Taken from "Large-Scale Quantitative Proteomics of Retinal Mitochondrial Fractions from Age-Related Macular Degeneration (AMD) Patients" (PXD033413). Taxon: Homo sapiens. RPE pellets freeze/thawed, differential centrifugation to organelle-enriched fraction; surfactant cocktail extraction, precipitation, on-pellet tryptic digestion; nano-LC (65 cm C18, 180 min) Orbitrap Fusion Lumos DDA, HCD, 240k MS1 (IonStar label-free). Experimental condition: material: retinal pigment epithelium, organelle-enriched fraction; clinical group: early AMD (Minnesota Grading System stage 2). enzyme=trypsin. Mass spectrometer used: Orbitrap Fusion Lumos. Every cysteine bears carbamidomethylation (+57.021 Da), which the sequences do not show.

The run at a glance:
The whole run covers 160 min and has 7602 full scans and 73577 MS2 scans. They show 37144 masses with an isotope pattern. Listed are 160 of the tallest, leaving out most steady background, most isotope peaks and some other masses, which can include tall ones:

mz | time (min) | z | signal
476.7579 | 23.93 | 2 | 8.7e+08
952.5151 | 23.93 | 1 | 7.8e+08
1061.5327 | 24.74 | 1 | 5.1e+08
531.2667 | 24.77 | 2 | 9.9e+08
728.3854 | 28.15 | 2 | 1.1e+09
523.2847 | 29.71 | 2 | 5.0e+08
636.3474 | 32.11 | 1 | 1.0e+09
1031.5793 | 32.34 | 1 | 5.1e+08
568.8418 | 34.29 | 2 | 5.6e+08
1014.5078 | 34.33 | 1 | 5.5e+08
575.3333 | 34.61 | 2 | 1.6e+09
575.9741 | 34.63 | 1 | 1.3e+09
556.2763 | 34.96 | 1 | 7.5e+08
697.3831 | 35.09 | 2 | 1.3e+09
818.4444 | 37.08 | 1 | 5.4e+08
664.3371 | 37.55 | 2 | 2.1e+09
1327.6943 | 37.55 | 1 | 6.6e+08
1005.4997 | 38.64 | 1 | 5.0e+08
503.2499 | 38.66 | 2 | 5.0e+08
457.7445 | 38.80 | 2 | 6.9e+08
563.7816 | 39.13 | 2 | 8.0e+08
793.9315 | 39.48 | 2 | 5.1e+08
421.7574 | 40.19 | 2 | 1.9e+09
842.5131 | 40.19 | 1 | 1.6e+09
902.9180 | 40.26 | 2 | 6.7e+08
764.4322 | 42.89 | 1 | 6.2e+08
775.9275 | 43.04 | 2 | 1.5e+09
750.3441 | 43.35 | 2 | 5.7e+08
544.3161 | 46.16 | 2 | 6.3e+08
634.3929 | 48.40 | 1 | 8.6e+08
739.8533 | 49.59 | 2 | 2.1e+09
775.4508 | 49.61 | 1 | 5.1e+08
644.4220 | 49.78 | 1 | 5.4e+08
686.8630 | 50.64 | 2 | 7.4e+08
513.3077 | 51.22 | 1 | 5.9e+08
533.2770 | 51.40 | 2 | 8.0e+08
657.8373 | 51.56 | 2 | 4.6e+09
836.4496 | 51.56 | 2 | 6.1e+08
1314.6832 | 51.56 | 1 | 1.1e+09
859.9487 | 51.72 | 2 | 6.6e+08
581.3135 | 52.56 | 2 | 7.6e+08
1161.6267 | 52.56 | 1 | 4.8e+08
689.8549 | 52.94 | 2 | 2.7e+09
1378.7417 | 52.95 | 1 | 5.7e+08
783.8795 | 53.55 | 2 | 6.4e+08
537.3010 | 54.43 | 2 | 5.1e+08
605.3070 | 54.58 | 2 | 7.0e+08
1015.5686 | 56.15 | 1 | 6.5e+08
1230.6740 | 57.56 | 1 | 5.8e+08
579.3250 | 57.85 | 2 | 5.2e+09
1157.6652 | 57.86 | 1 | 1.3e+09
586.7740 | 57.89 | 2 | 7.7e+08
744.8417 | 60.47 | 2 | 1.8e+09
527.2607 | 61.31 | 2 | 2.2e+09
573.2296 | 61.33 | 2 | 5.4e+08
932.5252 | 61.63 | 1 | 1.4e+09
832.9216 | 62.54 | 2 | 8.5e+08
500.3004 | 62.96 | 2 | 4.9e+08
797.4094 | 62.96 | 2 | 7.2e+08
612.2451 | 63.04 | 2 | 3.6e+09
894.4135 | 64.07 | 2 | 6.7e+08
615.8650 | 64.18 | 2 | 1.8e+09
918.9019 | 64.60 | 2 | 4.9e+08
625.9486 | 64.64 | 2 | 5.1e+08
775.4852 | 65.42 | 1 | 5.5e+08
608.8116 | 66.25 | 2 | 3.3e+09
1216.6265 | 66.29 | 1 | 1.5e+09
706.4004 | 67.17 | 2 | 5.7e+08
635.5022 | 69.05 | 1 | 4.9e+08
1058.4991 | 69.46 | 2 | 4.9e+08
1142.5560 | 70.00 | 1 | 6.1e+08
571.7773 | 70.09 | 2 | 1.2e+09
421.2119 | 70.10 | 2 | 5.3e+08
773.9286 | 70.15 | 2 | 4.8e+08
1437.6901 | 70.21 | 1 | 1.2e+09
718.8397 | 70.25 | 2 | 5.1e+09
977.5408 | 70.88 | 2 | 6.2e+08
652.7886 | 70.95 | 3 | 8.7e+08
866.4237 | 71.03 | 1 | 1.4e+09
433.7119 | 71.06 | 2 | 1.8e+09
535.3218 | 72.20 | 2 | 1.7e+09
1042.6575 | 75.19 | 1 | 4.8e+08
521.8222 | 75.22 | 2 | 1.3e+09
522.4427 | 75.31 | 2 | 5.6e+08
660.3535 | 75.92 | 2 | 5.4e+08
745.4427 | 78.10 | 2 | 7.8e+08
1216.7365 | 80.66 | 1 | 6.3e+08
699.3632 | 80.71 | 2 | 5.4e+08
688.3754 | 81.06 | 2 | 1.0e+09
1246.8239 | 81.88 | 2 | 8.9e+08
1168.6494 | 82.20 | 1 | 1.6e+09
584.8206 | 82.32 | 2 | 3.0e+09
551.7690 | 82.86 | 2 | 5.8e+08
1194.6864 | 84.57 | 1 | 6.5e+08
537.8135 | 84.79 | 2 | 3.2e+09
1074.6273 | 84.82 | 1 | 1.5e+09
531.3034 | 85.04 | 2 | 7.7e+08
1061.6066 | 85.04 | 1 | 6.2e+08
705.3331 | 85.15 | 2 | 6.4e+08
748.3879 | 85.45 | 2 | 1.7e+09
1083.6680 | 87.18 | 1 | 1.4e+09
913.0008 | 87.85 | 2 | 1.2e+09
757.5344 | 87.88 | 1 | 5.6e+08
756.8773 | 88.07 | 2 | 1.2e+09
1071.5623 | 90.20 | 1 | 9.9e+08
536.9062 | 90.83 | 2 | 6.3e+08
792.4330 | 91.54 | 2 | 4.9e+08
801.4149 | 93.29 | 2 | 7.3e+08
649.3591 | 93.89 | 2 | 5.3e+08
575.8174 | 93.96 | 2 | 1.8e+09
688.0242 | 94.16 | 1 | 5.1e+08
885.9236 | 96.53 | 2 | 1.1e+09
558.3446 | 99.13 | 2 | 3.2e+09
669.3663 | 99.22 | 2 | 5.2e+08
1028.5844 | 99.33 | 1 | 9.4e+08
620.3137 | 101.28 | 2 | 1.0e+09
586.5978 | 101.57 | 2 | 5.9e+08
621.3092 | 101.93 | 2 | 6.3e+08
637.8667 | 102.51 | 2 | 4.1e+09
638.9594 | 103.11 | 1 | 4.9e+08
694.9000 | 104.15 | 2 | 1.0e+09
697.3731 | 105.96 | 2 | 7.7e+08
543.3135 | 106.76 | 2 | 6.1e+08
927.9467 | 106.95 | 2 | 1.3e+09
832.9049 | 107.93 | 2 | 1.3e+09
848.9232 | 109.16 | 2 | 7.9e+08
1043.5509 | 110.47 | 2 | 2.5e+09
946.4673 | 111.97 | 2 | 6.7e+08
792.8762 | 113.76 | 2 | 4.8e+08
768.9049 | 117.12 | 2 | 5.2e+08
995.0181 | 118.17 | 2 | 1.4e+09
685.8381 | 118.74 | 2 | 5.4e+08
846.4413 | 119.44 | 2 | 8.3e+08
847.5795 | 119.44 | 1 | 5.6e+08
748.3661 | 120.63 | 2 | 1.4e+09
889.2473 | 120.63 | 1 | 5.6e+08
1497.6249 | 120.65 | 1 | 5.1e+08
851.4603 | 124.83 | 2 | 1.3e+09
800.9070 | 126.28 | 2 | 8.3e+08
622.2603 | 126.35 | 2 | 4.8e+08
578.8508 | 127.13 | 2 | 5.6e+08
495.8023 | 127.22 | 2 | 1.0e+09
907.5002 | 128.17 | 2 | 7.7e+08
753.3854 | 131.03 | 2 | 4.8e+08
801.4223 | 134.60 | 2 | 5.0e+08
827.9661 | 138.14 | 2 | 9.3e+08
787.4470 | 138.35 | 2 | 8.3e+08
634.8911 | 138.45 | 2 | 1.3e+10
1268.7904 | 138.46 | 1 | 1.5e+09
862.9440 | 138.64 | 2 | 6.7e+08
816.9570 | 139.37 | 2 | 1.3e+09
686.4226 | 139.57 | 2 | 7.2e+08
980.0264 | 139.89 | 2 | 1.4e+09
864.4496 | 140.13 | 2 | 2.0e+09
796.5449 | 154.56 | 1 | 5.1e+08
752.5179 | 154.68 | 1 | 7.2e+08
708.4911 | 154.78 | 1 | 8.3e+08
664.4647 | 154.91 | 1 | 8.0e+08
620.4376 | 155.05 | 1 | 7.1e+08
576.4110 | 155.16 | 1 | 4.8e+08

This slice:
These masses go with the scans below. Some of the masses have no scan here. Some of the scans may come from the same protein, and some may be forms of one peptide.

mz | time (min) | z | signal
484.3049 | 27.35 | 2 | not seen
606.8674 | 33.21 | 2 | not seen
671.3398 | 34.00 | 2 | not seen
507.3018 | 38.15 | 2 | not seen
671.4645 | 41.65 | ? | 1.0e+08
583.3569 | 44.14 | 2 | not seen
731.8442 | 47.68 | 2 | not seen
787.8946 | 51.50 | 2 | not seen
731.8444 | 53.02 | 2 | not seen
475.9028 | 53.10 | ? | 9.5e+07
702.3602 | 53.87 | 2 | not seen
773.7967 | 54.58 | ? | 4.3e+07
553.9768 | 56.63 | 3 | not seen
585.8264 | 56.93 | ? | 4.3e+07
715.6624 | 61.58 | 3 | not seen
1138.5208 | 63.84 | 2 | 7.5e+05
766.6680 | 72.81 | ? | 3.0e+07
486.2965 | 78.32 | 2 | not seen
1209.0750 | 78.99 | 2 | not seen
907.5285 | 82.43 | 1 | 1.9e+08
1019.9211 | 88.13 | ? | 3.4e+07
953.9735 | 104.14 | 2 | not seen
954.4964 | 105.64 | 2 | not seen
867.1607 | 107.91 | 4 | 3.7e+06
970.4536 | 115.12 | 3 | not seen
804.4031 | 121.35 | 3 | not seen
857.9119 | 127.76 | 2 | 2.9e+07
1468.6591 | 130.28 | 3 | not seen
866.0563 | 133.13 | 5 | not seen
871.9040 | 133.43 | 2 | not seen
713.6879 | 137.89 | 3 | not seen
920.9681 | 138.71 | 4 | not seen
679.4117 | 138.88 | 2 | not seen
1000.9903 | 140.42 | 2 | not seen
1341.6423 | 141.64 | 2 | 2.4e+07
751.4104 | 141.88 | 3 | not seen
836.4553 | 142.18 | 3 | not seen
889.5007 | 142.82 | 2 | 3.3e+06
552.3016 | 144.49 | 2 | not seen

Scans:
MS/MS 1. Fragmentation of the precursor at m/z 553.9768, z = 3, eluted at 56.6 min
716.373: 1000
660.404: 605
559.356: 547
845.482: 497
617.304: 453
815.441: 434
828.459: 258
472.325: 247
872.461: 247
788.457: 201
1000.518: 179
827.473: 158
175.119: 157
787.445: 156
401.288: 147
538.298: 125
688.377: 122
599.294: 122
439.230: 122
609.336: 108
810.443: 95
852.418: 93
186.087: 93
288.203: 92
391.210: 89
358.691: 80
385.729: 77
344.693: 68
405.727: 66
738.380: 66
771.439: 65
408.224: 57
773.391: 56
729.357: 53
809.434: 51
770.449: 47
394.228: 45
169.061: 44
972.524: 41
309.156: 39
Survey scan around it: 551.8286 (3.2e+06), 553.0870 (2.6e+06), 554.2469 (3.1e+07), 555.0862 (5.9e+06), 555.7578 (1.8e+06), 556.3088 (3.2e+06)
Annotation:
y1: 175.12
y2: 288.20
y3: 401.29
y4: 472.33
y5: 559.36
y6: 660.40
y7: 788.46
y8: 845.48
b3: 391.21
b5: 617.30
b5(2+): 309.16
b6: 716.37
b6(2+): 358.69
b7: 815.44
b7(2+): 408.22
b8: 872.46
b9: 1000.52
y7-18: 770.45
y7-17: 771.44
y7-18(2+): 385.73
y8-18: 827.47
y8-17: 828.46
b5-18: 599.29
a6: 688.38
a7: 787.45
a9: 972.52
internal GQ: 186.09
Best hit: YARPEVVGQTSALLR
Reliability: 99%
Lower-ranked matches: none

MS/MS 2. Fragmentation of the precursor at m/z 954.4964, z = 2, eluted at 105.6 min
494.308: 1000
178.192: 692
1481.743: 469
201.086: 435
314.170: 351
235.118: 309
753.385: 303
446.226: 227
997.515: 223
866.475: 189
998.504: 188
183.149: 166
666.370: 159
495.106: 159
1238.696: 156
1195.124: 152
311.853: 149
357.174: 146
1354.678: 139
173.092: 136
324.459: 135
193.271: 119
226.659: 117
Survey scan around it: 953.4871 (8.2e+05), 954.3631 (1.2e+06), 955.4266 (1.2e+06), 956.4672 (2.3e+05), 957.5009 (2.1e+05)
Annotation:
y4: 494.31
y7: 753.39
y8: 866.48
y9: 997.52
y14: 1481.74
b2: 201.09
b3: 314.17
a2: 173.09
internal PH: 235.12
internal DLQ: 357.17
Best hit: AEILGADLQMLSGDPHLK
Reliability: 90%
Lower-ranked matches: none

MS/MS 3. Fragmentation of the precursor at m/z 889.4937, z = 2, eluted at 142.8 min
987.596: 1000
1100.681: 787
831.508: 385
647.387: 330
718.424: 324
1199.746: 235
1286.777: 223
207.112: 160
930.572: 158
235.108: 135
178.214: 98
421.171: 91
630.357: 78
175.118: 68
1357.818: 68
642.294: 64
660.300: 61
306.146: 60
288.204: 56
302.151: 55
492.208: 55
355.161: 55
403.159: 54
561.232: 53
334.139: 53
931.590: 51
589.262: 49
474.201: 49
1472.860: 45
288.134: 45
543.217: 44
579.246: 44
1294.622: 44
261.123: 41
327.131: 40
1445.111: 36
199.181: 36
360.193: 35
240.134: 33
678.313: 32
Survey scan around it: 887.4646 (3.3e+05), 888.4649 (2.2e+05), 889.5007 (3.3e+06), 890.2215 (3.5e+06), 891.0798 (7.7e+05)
Annotation:
y1: 175.12
y2: 288.20
y5: 647.39
y6: 718.42
y7: 831.51
y8: 930.57
y9: 987.60
y10: 1100.68
y11: 1199.75
y12: 1286.78
y13: 1357.82
y14: 1472.86
b2: 235.11
b3: 306.15
b4: 421.17
b5: 492.21
b6: 579.25
b7: 678.31
y5-17: 630.36
b3-18: 288.13
b4-18: 403.16
b5-18: 474.20
b6-18: 561.23
b7-18: 660.30
a2: 207.11
internal PY: 261.12
internal FAD: 334.14
internal PYV: 360.19
Best hit: SFADASVLGVLAPYVLR
Reliability: 99%
Lower-ranked matches: none

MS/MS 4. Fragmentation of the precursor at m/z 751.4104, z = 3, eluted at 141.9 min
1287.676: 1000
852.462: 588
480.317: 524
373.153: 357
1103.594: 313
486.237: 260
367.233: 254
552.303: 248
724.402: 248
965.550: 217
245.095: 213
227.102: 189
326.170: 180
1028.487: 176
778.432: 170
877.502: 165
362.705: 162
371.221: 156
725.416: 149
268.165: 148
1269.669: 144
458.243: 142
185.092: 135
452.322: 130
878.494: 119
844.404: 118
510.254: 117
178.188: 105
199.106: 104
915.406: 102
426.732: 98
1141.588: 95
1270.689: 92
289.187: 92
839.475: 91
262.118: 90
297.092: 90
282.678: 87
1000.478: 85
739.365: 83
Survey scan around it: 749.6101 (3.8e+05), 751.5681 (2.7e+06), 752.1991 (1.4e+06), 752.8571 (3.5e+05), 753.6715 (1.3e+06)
Annotation:
y6: 778.43
y7: 877.50
y9: 1103.59
y9(2+): 552.30
y11: 1287.68
b3: 268.17
b5: 480.32
b7: 724.40
b8: 852.46
b9: 965.55
y11-18: 1269.67
a5: 452.32
internal PS: 185.09
internal PE-28: 199.11
internal PE: 227.10
internal PM(ox): 245.10
internal PEV: 326.17
internal PGIV: 367.23
internal PM(ox)Q: 373.15
internal PM(ox)QI: 486.24
internal PSPEV: 510.25
Best hit: IPGIVPM(ox)QIPSPEVFEELIK
Reliability: 90%
Lower-ranked matches: none

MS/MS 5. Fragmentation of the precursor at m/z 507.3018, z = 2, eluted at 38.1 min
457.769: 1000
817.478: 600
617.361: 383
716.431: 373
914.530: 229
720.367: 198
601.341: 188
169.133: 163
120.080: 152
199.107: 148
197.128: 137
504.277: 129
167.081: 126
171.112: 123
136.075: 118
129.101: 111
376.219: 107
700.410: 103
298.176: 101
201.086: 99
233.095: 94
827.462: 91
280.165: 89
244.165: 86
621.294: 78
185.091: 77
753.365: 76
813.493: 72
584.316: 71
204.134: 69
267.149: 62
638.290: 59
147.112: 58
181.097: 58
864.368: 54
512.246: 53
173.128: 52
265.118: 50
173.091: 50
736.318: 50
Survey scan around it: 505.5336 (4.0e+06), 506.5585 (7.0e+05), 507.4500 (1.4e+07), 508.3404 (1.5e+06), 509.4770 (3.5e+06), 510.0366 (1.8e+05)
Annotation:
y1: 147.11
y2: 204.13
y4: 376.22
y5: 504.28
y6: 617.36
y7: 716.43
y8: 817.48
y9: 914.53
y9(2+): 457.77
b2: 197.13
b3: 298.18
y1-18: 129.10
b3-18: 280.17
a2: 169.13
internal PT-28: 171.11
internal TA: 173.09
internal PT-18: 181.10
internal PT: 199.11
Best hit: VPTVLQTAGK
Reliability: 99%
Lower-ranked matches: none

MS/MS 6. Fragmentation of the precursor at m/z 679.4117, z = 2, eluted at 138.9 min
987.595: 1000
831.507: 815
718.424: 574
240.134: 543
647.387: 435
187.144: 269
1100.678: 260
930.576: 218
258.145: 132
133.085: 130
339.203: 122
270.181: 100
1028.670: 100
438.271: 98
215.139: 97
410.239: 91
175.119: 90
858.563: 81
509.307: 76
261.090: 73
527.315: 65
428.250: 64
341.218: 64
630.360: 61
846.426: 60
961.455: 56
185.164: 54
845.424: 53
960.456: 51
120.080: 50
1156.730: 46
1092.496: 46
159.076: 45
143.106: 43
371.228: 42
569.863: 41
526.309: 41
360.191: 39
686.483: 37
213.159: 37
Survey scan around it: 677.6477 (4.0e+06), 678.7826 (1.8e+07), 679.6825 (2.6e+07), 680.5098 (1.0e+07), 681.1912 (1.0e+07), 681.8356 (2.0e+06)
Compared with scan 3, this peptide measures about 420.16 Da lighter. Recurring here: scan 3's y1, y5, y6, y7, y8, y9 and y10. Moved by the same mass: that scan's b7 to 258.15 (b3 here).
Annotation:
y1: 175.12
y5: 647.39
y6: 718.42
y7: 831.51
y8: 930.58
y9: 987.60
y10: 1100.68
b2: 159.08
b3: 258.15
b4: 371.23
b5: 428.25
b6: 527.32
y5-17: 630.36
b3-18: 240.13
b5-18: 410.24
b6-18: 509.31
internal VL-28: 185.16
internal VL: 213.16
internal VLG: 270.18
internal GVLA: 341.22
internal PYV: 360.19
Best hit: ASVLGVLAPYVLR
Reliability: 99%
Lower-ranked matches: none

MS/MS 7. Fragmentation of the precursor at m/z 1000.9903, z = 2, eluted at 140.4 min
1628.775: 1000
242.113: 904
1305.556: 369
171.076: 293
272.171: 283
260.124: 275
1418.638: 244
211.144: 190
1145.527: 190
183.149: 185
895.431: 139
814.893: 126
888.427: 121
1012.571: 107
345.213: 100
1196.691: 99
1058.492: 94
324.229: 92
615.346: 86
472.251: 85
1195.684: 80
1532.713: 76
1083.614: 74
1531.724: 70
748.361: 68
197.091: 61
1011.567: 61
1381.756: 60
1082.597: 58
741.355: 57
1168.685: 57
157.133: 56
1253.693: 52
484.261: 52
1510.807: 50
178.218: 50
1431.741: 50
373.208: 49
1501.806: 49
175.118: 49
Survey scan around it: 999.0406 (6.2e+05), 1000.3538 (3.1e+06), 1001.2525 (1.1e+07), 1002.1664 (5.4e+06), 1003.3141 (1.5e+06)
Annotation:
y1: 175.12
y2: 272.17
y4: 472.25
y6: 748.36
y7: 895.43
y8: 1058.49
y9: 1145.53
y10: 1305.56
y11: 1418.64
y12: 1531.72
y13: 1628.78
y13(2+): 814.89
b3: 260.12
b4: 373.21
b2-18: 171.08
b3-18: 242.11
a4: 345.21
internal IP-28: 183.15
internal IP: 211.14
internal IPL: 324.23
internal PLLC: 484.26
Best hit: STAIPLLCSYFFEAEPR
Reliability: 99%
Lower-ranked matches: none

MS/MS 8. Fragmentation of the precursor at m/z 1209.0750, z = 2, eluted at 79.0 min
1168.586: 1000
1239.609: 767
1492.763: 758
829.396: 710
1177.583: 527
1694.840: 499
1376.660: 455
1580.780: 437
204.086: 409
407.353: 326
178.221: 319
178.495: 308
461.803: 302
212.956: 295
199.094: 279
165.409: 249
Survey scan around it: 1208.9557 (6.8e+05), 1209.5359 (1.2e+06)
Annotation:
y7: 829.40
y10: 1168.59
y11: 1239.61
y14: 1492.76
y16: 1694.84
Best hit: PAPDAAAEDSPGVAPELPEDEAIR
Reliability: 60%
Lower-ranked matches: none

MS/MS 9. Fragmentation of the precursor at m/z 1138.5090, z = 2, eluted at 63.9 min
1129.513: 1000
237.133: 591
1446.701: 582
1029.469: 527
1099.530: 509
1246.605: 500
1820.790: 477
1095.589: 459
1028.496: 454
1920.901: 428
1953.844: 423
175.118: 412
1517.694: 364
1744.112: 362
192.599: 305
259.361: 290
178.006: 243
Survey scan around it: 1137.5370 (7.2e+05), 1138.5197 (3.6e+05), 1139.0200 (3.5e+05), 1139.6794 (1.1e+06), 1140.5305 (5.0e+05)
Annotation:
y1: 175.12
y8: 1028.50
y9: 1099.53
y10: 1246.61
y12: 1446.70
y13: 1517.69
y18: 1920.90
y19(2+): 1029.47
precursor-18(2+): 1129.51
Best hit: MSHTSGSAAEAFAHTMQDLQR
Reliability: 90%
Lower-ranked matches: none

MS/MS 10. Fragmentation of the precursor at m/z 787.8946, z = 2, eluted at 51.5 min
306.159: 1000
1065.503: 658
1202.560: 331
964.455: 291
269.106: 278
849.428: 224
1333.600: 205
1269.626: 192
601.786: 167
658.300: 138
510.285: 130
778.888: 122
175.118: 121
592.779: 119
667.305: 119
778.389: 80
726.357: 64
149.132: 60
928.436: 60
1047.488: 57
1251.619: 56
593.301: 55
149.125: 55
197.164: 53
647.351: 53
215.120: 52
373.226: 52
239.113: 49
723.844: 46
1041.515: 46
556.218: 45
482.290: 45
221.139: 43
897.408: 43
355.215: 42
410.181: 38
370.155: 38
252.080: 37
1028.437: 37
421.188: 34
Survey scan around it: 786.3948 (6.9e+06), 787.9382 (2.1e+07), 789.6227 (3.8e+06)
Annotation:
y1: 175.12
y2: 306.16
y3: 421.19
y5: 647.35
y6: 778.39
y7: 849.43
y8: 964.46
y9: 1065.50
y10: 1202.56
y10(2+): 601.79
y11: 1333.60
y11(2+): 667.31
y12(2+): 723.84
b3: 373.23
b4: 510.29
b6: 726.36
b8: 928.44
b9: 1041.52
b11: 1269.63
y9-18: 1047.49
y10-18(2+): 592.78
y11-18(2+): 658.30
b3-18: 355.22
b11-18: 1251.62
a4: 482.29
precursor-18(2+): 778.89
internal HT: 239.11
internal MH: 269.11
internal MHT: 370.16
Best hit: KIMHTDAMIIDMR
Reliability: 99%
Lower-ranked matches: none

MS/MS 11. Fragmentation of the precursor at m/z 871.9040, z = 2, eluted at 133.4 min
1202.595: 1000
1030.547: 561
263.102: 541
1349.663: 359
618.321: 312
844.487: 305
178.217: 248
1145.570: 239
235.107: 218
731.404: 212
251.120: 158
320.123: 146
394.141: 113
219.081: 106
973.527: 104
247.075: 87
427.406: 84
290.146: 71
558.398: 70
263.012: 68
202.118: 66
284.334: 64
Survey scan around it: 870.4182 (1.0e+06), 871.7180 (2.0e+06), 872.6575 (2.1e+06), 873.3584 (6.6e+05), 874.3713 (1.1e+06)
Annotation:
y2: 290.15
y5: 618.32
y6: 731.40
y7: 844.49
y8: 973.53
y9: 1030.55
y10: 1145.57
y11: 1202.60
y12: 1349.66
b2: 263.10
b3: 394.14
a2: 235.11
internal DM-28: 219.08
internal DM: 247.08
internal FGD: 320.12
Best hit: FDMFGDGELLTQVS(fo)R
Reliability: 80%
Lower-ranked matches: none

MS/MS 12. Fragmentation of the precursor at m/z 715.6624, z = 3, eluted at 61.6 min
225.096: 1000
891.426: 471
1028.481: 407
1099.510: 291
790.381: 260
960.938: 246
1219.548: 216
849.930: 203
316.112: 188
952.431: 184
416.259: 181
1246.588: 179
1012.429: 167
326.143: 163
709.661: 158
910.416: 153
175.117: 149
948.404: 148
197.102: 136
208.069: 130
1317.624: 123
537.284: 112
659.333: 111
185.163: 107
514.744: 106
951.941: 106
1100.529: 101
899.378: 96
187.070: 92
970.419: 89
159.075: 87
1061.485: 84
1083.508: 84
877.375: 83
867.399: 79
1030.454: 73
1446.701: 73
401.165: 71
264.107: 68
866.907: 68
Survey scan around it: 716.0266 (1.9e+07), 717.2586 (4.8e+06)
Relative to scan 9, the neutral mass is about 131.04 Da lighter. The peaks in common include that scan's y1, y8 and y10.
Annotation:
y1: 175.12
y3: 416.26
y6: 790.38
y7: 891.43
y8: 1028.48
y8(2+): 514.74
y10: 1246.59
y11: 1317.62
y16(2+): 866.91
y17(2+): 910.42
y18(2+): 960.94
b2: 225.10
b3: 326.14
b10: 899.38
y18-18(2+): 951.94
y18-17(2+): 952.43
a2: 197.10
precursor-18(3+): 709.66
internal SA: 159.08
Best hit: SHTSGSAAEAFAHTMQDLQR
Reliability: 99%
Lower-ranked matches: none

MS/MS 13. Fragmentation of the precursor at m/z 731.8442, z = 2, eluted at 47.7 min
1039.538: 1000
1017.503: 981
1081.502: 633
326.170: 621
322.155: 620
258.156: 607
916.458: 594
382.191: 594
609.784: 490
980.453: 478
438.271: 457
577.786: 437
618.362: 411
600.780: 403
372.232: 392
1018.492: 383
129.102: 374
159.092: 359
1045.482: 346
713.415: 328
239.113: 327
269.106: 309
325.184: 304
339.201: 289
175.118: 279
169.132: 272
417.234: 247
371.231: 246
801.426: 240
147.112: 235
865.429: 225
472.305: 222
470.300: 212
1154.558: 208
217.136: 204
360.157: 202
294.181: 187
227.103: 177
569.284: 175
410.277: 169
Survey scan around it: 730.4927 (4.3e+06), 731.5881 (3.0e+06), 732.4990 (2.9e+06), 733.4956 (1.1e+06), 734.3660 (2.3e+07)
Annotation:
y1: 175.12
y2: 322.16
y7: 865.43
y8: 980.45
y9: 1081.50
y10(2+): 609.78
b3: 382.19
y2-64: 258.16
y7-64: 801.43
y8-64: 916.46
y9-64: 1017.50
y10-64: 1154.56
y10-64(2+): 577.79
y10-18(2+): 600.78
a2: 217.14
Best hit: IMHTDAMIIDM(ox)R
Reliability: 98%
Lower-ranked matches: none

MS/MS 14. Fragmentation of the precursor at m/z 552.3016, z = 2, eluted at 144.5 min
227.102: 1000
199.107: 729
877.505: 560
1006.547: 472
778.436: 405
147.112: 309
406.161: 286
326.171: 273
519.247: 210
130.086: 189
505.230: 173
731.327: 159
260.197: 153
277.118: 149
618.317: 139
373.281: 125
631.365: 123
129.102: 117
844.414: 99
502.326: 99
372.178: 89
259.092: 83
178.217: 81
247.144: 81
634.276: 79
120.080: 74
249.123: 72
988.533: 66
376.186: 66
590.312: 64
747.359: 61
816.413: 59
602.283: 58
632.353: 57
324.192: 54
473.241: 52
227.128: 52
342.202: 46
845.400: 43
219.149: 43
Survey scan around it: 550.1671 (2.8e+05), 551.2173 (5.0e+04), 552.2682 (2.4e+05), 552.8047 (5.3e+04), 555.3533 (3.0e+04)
Annotation:
y1: 147.11
y2: 260.20
y3: 373.28
y4: 502.33
y5: 631.37
y6: 778.44
y7: 877.51
y8: 1006.55
b2: 227.10
b3: 326.17
b4: 473.24
b5: 602.28
b6: 731.33
b7: 844.41
y1-18: 129.10
y1-17: 130.09
y8-18: 988.53
a2: 199.11
a7: 816.41
internal VF-28: 219.15
internal VF: 247.14
internal FE-28: 249.12
internal EE: 259.09
internal FE: 277.12
internal EEL: 372.18
internal EVF: 376.19
internal FEE: 406.16
internal EVFE: 505.23
internal FEEL: 519.25
immonium F: 120.08
Best hit: PEVFEELIK
Reliability: 99%
Lower-ranked matches: none

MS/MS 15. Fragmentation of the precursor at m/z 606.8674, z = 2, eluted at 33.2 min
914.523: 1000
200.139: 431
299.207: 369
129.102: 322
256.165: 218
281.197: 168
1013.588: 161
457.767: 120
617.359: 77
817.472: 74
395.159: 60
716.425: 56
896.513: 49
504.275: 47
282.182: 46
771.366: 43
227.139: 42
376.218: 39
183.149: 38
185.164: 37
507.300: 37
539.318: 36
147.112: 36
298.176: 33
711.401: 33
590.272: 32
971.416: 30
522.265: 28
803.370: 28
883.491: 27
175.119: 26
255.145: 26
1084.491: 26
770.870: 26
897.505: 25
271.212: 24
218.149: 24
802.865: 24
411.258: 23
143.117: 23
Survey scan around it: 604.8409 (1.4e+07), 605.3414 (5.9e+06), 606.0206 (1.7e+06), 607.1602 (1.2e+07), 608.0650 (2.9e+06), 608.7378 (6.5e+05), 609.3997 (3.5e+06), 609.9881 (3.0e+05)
Compared with scan 5, this peptide measures about 199.13 Da heavier. The peaks in common include scan 5's y1, y4, y5, y6, y7, y8, y9 and y9(2+).
Annotation:
y1: 147.11
y4: 376.22
y5: 504.28
y6: 617.36
y7: 716.43
y8: 817.47
y9: 914.52
y9(2+): 457.77
y10: 1013.59
y10(2+): 507.30
b2: 200.14
b3: 299.21
y1-18: 129.10
y9-18: 896.51
y9-17: 897.51
b3-18: 281.20
b3-17: 282.18
a3: 271.21
internal VPT: 298.18
internal PTVL: 411.26
internal PTVLQ: 539.32
Best hit: AKVPTVLQTAGK
Reliability: 99%
Lower-ranked matches: none

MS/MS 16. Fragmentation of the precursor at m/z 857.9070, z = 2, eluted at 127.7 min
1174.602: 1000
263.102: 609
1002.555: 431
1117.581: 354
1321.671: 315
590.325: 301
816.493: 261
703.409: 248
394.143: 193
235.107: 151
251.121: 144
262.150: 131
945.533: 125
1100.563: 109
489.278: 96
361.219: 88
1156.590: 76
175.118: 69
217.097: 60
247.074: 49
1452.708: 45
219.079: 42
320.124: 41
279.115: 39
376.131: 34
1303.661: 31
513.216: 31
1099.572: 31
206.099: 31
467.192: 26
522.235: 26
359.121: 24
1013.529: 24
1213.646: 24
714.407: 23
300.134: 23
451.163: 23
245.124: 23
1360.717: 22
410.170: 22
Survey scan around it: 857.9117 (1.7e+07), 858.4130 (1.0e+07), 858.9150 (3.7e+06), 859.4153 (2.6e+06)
Annotation:
y1: 175.12
y2: 262.15
y3: 361.22
y4: 489.28
y5: 590.33
y6: 703.41
y7: 816.49
y8: 945.53
y9: 1002.56
y10: 1117.58
y11: 1174.60
y12: 1321.67
y13: 1452.71
b2: 263.10
b3: 394.14
y2-17: 245.12
y10-18: 1099.57
y10-17: 1100.56
y11-18: 1156.59
y12-18: 1303.66
b3-18: 376.13
a2: 235.11
internal DM-28: 219.08
internal DM: 247.07
internal MF-28: 251.12
internal MF: 279.12
internal FGD: 320.12
internal GDGE: 359.12
internal DMFG: 451.16
Best hit: FDMFGDGELLTQVSR
Reliability: 99%
Lower-ranked matches: none

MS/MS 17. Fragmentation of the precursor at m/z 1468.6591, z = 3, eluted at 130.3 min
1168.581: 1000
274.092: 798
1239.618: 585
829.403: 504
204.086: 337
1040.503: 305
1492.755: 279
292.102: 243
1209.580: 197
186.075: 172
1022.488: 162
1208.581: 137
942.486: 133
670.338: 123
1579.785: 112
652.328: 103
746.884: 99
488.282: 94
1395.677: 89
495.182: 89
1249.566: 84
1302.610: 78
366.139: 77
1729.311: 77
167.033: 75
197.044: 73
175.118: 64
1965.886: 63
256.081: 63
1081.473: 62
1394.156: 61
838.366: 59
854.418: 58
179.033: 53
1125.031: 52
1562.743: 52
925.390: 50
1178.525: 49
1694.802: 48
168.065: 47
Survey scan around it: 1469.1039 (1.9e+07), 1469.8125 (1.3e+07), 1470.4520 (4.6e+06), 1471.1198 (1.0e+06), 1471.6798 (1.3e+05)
Annotation: no assignments
Best hit: unassigned

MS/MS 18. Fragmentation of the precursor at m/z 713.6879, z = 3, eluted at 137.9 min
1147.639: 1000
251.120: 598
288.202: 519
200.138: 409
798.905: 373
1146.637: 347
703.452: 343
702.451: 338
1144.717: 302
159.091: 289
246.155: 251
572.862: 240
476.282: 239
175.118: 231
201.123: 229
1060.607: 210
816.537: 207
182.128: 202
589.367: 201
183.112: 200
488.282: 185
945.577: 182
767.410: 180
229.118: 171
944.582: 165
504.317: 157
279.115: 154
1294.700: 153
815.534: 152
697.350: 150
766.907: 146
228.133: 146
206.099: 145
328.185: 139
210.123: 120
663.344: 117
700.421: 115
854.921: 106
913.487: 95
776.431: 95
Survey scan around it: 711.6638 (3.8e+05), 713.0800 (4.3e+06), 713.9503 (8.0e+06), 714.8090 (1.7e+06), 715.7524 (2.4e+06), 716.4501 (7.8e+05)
Annotation:
y1: 175.12
y2: 288.20
y5: 663.34
y6: 776.43
y7: 913.49
y13(2+): 798.91
b2: 228.13
y13-64(2+): 766.91
b2-18: 210.12
a2: 200.14
immonium W: 159.09
y13-64(2+) M+1: 767.41
Best hit: QVWEPLQDTEHLIM(ox)DLR
Reliability: 90%
Lower-ranked matches: none
Likely also present: MFSDEILLSLTR, 2+, precursor 712.87. Ions: b2 279.12, y4 476.28, y5 589.37, y6 702.45, y7 815.53, y10 1146.64

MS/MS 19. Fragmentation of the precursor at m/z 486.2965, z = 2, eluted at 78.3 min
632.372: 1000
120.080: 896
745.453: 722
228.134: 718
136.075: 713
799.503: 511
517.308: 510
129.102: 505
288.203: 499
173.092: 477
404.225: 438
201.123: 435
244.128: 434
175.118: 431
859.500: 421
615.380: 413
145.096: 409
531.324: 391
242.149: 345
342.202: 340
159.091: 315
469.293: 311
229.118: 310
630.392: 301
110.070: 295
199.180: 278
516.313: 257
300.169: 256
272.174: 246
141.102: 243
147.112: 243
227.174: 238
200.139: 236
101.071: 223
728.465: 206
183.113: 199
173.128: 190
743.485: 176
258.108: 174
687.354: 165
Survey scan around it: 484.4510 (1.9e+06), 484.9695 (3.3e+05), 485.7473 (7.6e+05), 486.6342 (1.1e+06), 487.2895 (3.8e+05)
Annotation:
y1: 175.12
y2: 288.20
y4: 516.31
y5: 615.38
y6: 728.47
y7: 799.50
b2: 173.09
b3: 244.13
a2: 145.10
internal IDL: 342.20
Best hit: TAALVIDLR
Reliability: 99%
Lower-ranked matches: none

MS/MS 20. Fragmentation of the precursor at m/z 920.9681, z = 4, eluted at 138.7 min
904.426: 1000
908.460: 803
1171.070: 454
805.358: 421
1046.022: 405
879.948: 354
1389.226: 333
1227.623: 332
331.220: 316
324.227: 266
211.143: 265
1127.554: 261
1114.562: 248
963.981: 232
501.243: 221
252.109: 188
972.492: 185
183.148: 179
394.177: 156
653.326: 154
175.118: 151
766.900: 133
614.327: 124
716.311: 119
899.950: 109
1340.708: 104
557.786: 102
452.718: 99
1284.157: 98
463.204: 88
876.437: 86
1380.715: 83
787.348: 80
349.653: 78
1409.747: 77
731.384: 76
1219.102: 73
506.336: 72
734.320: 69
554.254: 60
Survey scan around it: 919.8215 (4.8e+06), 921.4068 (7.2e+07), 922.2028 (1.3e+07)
Annotation:
y1: 175.12
y2: 331.22
y12(2+): 731.38
y13(2+): 766.90
y15(2+): 879.95
y16(2+): 908.46
y17(2+): 972.49
y18(2+): 1046.02
y19(2+): 1127.55
y20(2+): 1171.07
y21(2+): 1227.62
y22(2+): 1284.16
y24(2+): 1389.23
b2: 252.11
b5: 463.20
b8: 734.32
b9: 805.36
b10: 904.43
b10(2+): 452.72
b11(2+): 501.24
b12: 1114.56
b12(2+): 557.79
b13(2+): 614.33
y16-17(2+): 899.95
y17-17(2+): 963.98
y21-17(2+): 1219.10
y24-17(2+): 1380.72
b8-18: 716.31
b9-18: 787.35
b9-18(2+): 394.18
b15-18: 1409.75
a10: 876.44
internal PL-28: 183.15
internal PL: 211.14
internal PLL: 324.23
Best hit: HNPGGPSSAVPLLLSYFQGPEAGPVHLFTTYDRR
Reliability: 99%
Lower-ranked matches: none

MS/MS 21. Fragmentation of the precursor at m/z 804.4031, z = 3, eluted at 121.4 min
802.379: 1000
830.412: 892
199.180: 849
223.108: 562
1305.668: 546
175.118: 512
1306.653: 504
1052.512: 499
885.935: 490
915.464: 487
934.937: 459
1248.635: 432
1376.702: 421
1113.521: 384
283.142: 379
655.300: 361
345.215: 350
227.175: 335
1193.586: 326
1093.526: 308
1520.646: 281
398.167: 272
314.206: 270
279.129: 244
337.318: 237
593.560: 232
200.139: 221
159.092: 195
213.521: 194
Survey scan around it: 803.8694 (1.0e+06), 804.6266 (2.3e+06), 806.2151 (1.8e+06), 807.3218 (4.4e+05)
Annotation:
y1: 175.12
y5: 655.30
y6: 802.38
y7: 915.46
y8: 1052.51
y10: 1248.64
y11: 1305.67
y12: 1376.70
y15(2+): 830.41
b2: 227.18
b3: 314.21
y16-17(2+): 885.94
a2: 199.18
internal SYF: 398.17
Best hit: LLSYFQGPEAGPVHLFTTYDR
Reliability: 99%
Lower-ranked matches: none

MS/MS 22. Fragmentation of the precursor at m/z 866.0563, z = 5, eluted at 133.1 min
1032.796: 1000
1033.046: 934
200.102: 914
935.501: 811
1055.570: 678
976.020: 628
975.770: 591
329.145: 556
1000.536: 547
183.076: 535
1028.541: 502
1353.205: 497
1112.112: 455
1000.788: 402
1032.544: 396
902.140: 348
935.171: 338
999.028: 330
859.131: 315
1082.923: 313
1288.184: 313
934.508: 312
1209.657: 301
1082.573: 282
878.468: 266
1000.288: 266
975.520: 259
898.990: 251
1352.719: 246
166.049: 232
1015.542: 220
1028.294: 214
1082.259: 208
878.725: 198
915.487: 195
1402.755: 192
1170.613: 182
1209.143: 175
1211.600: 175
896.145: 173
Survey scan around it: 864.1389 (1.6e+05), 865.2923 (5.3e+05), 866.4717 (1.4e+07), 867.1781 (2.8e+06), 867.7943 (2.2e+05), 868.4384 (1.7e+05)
Annotation:
y16(2+): 898.99
y17(2+): 934.51
y18(2+): 999.03
y19(2+): 1055.57
y20(2+): 1112.11
y22(2+): 1209.14
y24(2+): 1288.18
y24(3+): 859.13
y25(2+): 1352.72
y25(3+): 902.14
y26(3+): 935.17
y29(3+): 1015.54
y31(3+): 1082.26
y33(3+): 1170.61
b2: 200.10
b3: 329.15
b2-17: 183.08
y26(3+) M+1: 935.50
Best hit: AQEVLEFHQSLGALVEGTGHLLEAHYARPEVVGQTSALLR
Reliability: 90%
Lower-ranked matches: none

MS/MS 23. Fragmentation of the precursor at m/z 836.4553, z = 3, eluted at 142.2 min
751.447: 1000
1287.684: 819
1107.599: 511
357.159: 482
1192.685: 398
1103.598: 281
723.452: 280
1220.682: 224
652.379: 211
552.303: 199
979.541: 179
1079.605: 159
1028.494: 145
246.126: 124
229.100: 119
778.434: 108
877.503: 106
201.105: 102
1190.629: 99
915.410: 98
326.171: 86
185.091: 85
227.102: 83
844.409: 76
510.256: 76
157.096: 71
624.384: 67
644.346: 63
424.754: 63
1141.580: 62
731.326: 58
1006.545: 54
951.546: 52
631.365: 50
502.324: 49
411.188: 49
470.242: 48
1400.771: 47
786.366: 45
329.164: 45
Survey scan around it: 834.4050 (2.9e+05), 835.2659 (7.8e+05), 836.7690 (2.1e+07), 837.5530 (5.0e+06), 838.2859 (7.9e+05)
Against scan 14, the neutral mass is about 1403.76 Da heavier. Shared peaks include that scan's y4, y5, y6, y7 and y8.
Annotation:
y4: 502.32
y5: 631.37
y6: 778.43
y7: 877.50
y8: 1006.55
y9: 1103.60
y9(2+): 552.30
y10: 1190.63
y11: 1287.68
y11(2+): 644.35
y12: 1400.77
b6: 652.38
b7: 751.45
b8(2+): 424.75
b9: 979.54
b10: 1107.60
b11: 1220.68
a6: 624.38
a7: 723.45
a9: 951.55
a10: 1079.61
a11: 1192.69
internal PS-28: 157.10
internal PS: 185.09
internal PM-28: 201.11
internal PE: 227.10
internal PM: 229.10
internal PEV: 326.17
internal PMQ: 357.16
internal PSPE: 411.19
internal PMQI: 470.24
internal PSPEV: 510.26
internal PEVFEE: 731.33
Best hit: DRIPGIVPMQIPSPEVFEELIK
Reliability: 99%
Lower-ranked matches: none

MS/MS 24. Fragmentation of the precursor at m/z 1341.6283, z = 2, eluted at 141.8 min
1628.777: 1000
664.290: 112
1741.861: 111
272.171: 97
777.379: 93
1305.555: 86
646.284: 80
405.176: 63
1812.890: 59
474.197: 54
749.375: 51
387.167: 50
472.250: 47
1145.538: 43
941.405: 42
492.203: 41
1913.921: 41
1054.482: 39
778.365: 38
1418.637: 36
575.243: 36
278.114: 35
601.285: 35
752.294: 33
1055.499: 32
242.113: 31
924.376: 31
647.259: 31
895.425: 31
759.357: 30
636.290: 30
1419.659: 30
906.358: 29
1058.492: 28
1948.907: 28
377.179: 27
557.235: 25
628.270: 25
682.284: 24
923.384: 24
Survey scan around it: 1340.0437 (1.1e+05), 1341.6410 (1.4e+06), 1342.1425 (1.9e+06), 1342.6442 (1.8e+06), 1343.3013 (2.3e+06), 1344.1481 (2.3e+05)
Compared with scan 7, this peptide measures about 681.28 Da heavier. The peaks in common include scan 7's y2, y4, y7, y8, y9, y10, y11 and y13. Moved by the same mass: scan 7's b3 to 941.41 (b9 here), b4 to 1054.48 (b10 here).
Annotation:
y2: 272.17
y4: 472.25
y5: 601.29
y7: 895.43
y8: 1058.49
y9: 1145.54
y10: 1305.56
y11: 1418.64
y13: 1628.78
y14: 1741.86
y15: 1812.89
y16: 1913.92
b2: 278.11
b6: 682.28
b9: 941.41
b10: 1054.48
b7-17: 752.29
b9-18: 923.38
b9-17: 924.38
internal PGS: 242.11
internal PGSY: 405.18
Best hit: YNPGSYSTAIPLLCSYFFEAEPR
Reliability: 99%
Lower-ranked matches: none

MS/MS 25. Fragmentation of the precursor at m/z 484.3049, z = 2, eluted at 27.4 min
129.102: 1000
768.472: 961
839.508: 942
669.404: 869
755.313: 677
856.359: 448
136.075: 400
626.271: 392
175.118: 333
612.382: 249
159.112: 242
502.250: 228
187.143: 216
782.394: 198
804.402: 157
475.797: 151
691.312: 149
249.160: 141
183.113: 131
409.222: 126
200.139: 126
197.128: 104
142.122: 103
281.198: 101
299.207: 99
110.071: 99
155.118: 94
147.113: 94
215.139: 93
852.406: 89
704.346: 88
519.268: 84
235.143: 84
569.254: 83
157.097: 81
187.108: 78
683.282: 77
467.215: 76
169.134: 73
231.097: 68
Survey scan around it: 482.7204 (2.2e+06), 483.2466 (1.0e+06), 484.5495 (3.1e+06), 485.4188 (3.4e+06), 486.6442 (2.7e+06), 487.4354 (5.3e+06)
Annotation:
y1: 175.12
y5: 612.38
y6: 669.40
y7: 768.47
y8: 839.51
b2: 200.14
b3: 299.21
b2-17: 183.11
b3-18: 281.20
precursor-17(2+): 475.80
internal VG-28: 129.10
internal VG: 157.10
Best hit: KAVGPQLVR
Reliability: 99%
Lower-ranked matches: none

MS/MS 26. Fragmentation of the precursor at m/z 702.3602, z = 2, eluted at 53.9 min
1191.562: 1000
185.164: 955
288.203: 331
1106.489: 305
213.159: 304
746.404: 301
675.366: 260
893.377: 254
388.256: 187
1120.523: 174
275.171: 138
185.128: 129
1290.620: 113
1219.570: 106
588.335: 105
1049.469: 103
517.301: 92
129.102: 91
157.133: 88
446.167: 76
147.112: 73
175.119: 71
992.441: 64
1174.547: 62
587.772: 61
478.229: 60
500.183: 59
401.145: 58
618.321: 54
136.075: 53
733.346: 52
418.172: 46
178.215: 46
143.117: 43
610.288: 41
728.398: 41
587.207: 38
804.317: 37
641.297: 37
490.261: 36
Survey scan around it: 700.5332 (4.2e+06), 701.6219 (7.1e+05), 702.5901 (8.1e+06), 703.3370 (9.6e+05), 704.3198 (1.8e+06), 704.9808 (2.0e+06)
Annotation:
y1: 147.11
y3: 275.17
y4: 388.26
y5: 517.30
y6: 588.34
y7: 675.37
y8: 746.40
y11: 1120.52
y12: 1191.56
y13: 1290.62
b2: 213.16
y1-18: 129.10
y8-18: 728.40
y12-17(2+): 587.77
b5-17: 478.23
b6-17: 641.30
a2: 185.16
internal AD(-h2o)NY: 446.17
immonium Y: 136.08
Best hit: LVAD(-h2o)NYASAELGAK
Reliability: 85%
Lower-ranked matches: none

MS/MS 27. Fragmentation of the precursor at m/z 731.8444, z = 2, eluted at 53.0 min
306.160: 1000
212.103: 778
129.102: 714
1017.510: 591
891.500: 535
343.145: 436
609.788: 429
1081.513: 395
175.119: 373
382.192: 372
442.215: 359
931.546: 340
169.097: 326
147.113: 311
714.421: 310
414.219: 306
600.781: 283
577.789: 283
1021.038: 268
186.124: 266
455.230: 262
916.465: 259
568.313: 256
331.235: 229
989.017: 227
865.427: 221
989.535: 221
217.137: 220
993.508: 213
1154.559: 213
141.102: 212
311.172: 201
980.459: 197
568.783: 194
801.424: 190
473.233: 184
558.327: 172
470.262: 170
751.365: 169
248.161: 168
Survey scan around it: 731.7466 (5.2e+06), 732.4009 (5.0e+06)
The same precursor as scan 13, but 5 min later. A modification may sit on another residue here, which would move the fragments between the two sites. Recurring here: that scan's b3, y1, y7, y8, y9 and y10(2+).
Annotation:
y1: 175.12
y2: 306.16
y7: 865.43
y8: 980.46
y9: 1081.51
y10(2+): 609.79
b3: 382.19
y8-64: 916.47
y9-64: 1017.51
y10-64(2+): 577.79
y10-18(2+): 600.78
a2: 217.14
Best hit: IMHTDAM(ox)IIDMR
Reliability: 99%
Lower-ranked matches: none

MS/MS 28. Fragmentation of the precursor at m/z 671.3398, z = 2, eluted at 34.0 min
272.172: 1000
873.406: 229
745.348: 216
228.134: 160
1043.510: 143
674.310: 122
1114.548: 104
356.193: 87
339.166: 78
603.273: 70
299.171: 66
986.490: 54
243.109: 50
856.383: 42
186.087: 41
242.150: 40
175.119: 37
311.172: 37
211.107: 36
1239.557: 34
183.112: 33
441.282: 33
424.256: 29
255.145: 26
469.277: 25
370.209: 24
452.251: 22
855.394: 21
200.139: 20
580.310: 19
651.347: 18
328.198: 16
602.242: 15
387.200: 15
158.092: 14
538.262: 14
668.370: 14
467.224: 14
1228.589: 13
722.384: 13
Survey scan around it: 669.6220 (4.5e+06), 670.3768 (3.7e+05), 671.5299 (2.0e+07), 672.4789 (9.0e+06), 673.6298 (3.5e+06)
Annotation:
y1: 175.12
y2: 272.17
y3: 387.20
y5: 603.27
y6: 674.31
y7: 745.35
y8: 873.41
y9: 986.49
y10: 1043.51
y11: 1114.55
y12: 1228.59
b2: 228.13
b3: 299.17
b4: 356.19
b5: 469.28
b7: 668.37
y1-17: 158.09
y2-17: 255.15
y8-18: 855.39
y8-17: 856.38
b2-17: 211.11
b4-17: 339.17
b5-17: 452.25
b6-17: 580.31
b7-17: 651.35
b8-17: 722.38
a2: 200.14
a4: 328.20
a5: 441.28
internal NA: 186.09
internal LQ: 242.15
internal NAG: 243.11
internal AGLQ: 370.21
Best hit: LNAGLQAASEDPR
Reliability: 99%
Lower-ranked matches: none

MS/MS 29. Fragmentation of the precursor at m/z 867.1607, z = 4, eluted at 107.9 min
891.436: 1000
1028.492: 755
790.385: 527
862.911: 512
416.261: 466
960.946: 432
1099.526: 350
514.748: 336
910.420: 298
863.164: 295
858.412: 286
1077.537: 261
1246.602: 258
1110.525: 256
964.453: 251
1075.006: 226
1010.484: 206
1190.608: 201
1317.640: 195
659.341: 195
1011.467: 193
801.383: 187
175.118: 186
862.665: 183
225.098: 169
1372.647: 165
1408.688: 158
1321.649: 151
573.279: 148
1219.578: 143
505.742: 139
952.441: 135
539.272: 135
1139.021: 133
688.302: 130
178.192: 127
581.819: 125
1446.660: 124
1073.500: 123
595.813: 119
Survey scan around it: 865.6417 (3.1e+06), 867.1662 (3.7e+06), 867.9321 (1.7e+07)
Against scan 9, this peptide measures about 1189.61 Da heavier. Recurring here: that scan's y1, y8, y9 and y10.
Annotation:
y1: 175.12
y3: 416.26
y5: 659.34
y6: 790.39
y7: 891.44
y8: 1028.49
y8(2+): 514.75
y9: 1099.53
y10: 1246.60
y11: 1317.64
y12: 1446.66
y17(2+): 910.42
y18(2+): 960.95
b5: 573.28
b6: 688.30
b7: 801.38
b8: 964.45
b9: 1077.54
b9(2+): 539.27
b10: 1190.61
b10(2+): 595.81
b11: 1321.65
b12: 1408.69
b19(2+): 1010.48
b20(2+): 1075.01
b21(2+): 1110.53
b23(2+): 1219.58
y8-17: 1011.47
y8-18(2+): 505.74
y18-17(2+): 952.44
b15-18(2+): 858.41
precursor-18(4+): 862.67
precursor-17(4+): 862.91
internal SH: 225.10
precursor-17(4+) M+1: 863.16
Best hit: YGSHKDLYILMSHTSGSAAEAFAHTMQDLQR
Reliability: 99%
Lower-ranked matches: none

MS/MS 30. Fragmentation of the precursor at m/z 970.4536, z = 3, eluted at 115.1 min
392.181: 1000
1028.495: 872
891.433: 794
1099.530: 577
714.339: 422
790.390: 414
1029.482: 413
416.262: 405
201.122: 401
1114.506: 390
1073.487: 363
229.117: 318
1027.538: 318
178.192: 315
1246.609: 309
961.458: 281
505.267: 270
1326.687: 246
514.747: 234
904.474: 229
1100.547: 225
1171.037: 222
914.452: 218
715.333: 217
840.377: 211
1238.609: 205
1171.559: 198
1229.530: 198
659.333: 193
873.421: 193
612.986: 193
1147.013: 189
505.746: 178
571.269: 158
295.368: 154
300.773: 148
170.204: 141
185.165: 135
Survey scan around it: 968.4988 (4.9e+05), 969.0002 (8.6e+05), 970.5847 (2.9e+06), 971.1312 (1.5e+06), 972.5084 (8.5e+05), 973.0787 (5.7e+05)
Against scan 29, the neutral mass is about 556.27 Da lighter. Recurring here: scan 29's y3, y6, y7, y8, y8(2+), y9 and y10.
Annotation:
y3: 416.26
y6: 790.39
y7: 891.43
y8: 1028.50
y8(2+): 514.75
y9: 1099.53
y10: 1246.61
y11(2+): 659.33
y19(2+): 1029.48
b2: 229.12
b3: 392.18
b4: 505.27
y7-18: 873.42
y8-18(2+): 505.75
y12-17(2+): 715.33
a2: 201.12
Best hit: DLYILM(ox)SHTSGSAAEAFAHTMQDLQR
Reliability: 90%
Lower-ranked matches: none
Likely also present: GGLGEEAAEVLSIPEDTPR, 2+, precursor 970.48. Ions: y6 714.34, y8 914.45, y9 1027.54, y12 1326.69

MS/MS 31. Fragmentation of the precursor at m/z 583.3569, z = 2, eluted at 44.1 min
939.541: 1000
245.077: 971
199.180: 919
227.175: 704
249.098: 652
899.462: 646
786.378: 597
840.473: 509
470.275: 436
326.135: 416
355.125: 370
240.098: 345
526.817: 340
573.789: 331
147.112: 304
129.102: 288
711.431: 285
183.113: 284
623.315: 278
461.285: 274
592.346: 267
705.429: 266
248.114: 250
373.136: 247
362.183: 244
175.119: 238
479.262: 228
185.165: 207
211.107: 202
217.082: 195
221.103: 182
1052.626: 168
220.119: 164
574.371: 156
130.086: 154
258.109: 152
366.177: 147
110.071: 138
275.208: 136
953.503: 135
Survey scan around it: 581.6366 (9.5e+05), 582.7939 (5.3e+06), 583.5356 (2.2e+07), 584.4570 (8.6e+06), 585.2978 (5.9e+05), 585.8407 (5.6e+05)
Annotation:
y1: 147.11
y2: 275.21
y3: 461.29
y4: 574.37
y5: 711.43
y6: 840.47
y7: 939.54
y7(2+): 470.28
y8: 1052.63
y8(2+): 526.82
b2: 227.18
b5: 592.35
b6: 705.43
y1-18: 129.10
y1-17: 130.09
a2: 199.18
internal VEH: 366.18
internal LVEH: 479.26
immonium H: 110.07
Best hit: LLVEHIWKK
Reliability: 99%
Lower-ranked matches: none

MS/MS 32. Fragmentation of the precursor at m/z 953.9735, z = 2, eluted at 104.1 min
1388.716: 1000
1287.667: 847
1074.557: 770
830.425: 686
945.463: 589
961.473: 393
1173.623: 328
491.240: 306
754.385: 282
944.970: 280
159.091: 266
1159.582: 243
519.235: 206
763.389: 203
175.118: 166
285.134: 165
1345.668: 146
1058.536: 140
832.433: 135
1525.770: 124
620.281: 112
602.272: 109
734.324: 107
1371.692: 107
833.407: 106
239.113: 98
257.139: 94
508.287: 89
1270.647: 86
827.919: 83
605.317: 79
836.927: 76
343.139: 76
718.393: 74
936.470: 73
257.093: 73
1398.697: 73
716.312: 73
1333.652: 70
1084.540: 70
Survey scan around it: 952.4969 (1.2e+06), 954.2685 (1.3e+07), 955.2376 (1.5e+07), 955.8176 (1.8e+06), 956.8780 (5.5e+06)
Annotation:
y1: 175.12
y4: 508.29
y7: 832.43
y8: 961.47
y9: 1074.56
y10: 1173.62
y11: 1287.67
y12: 1388.72
y13: 1525.77
y13(2+): 763.39
y14(2+): 836.93
b4: 519.24
b5: 620.28
b6: 734.32
y6-17: 718.39
y11-17: 1270.65
y12-17: 1371.69
y13-18(2+): 754.39
y14-18(2+): 827.92
b5-18: 602.27
b6-18: 716.31
a4: 491.24
precursor-18(2+): 944.97
precursor-17(2+): 945.46
internal HT: 239.11
internal FH-28: 257.14
internal FH: 285.13
Best hit: FSFHTNVLED(-h2o)NIGYLR
Reliability: 85%
Lower-ranked matches: none

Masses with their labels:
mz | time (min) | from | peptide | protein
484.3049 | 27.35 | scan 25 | KAVGPQLVR | RBP3
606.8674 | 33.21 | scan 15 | AKVPTVLQTAGK | RBP3
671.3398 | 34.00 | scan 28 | LNAGLQAASEDPR | RBP3
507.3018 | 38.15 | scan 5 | VPTVLQTAGK | RBP3
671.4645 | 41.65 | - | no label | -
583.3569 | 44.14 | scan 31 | LLVEHIWKK | RBP3
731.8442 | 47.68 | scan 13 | IMHTDAMIIDM(ox)R | RBP3
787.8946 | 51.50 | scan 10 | KIMHTDAMIIDMR | RBP3
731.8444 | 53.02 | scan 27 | IMHTDAM(ox)IIDMR | RBP3
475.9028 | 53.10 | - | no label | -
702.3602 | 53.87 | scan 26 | LVAD(-h2o)NYASAELGAK | RBP3
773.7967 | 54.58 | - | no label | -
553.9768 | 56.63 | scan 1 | YARPEVVGQTSALLR | RBP3
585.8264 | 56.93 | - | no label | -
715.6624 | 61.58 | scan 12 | SHTSGSAAEAFAHTMQDLQR | RBP3
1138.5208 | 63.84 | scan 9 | MSHTSGSAAEAFAHTMQDLQR | RBP3
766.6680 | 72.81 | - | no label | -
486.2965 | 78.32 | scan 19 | TAALVIDLR | RBP3
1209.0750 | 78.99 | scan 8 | PAPDAAAEDSPGVAPELPEDEAIR (uncertain) | RBP3, if the peptide is right
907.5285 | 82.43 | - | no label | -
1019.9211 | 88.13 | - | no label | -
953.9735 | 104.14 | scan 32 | FSFHTNVLED(-h2o)NIGYLR | RBP3
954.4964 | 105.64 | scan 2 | AEILGADLQMLSGDPHLK | RBP3
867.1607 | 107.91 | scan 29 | YGSHKDLYILMSHTSGSAAEAFAHTMQDLQR | RBP3
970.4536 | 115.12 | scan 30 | DLYILM(ox)SHTSGSAAEAFAHTMQDLQR | RBP3
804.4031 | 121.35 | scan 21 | LLSYFQGPEAGPVHLFTTYDR | RBP3
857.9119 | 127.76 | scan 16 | FDMFGDGELLTQVSR | RBP3
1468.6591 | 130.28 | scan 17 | no label | -
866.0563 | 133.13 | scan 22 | AQEVLEFHQSLGALVEGTGHLLEAHYARPEVVGQTSALLR | RBP3
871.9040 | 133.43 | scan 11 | FDMFGDGELLTQVS(fo)R (uncertain) | RBP3, if the peptide is right
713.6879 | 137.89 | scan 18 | QVWEPLQDTEHLIM(ox)DLR | RBP3
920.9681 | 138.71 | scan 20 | HNPGGPSSAVPLLLSYFQGPEAGPVHLFTTYDRR | RBP3
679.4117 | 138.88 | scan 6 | ASVLGVLAPYVLR | RBP3
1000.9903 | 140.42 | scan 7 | STAIPLLCSYFFEAEPR | RBP3
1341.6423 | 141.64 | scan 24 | YNPGSYSTAIPLLCSYFFEAEPR | RBP3
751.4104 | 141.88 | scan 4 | IPGIVPM(ox)QIPSPEVFEELIK | RBP3
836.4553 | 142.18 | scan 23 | DRIPGIVPMQIPSPEVFEELIK | RBP3
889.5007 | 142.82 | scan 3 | SFADASVLGVLAPYVLR | RBP3
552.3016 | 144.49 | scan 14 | PEVFEELIK | RBP3

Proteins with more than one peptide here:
- Scans 1, 2, 3, 4, 5, 6, 7, 9, 10, 12, 13, 14, 15, 16, 18, 19, 20, 21, 22, 23, 24, 25, 26, 27, 28, 29, 30, 31 and 32: 28 peptides of Retinol-binding protein 3 (RBP3, P10745). These scans cover residues 372-384, 446-513, 626-665, 758-766, 775-806, 834-864, 935-960, 982-999 and 1009-1082 of its 1247 residues. Scans 8 and 11 may belong here too.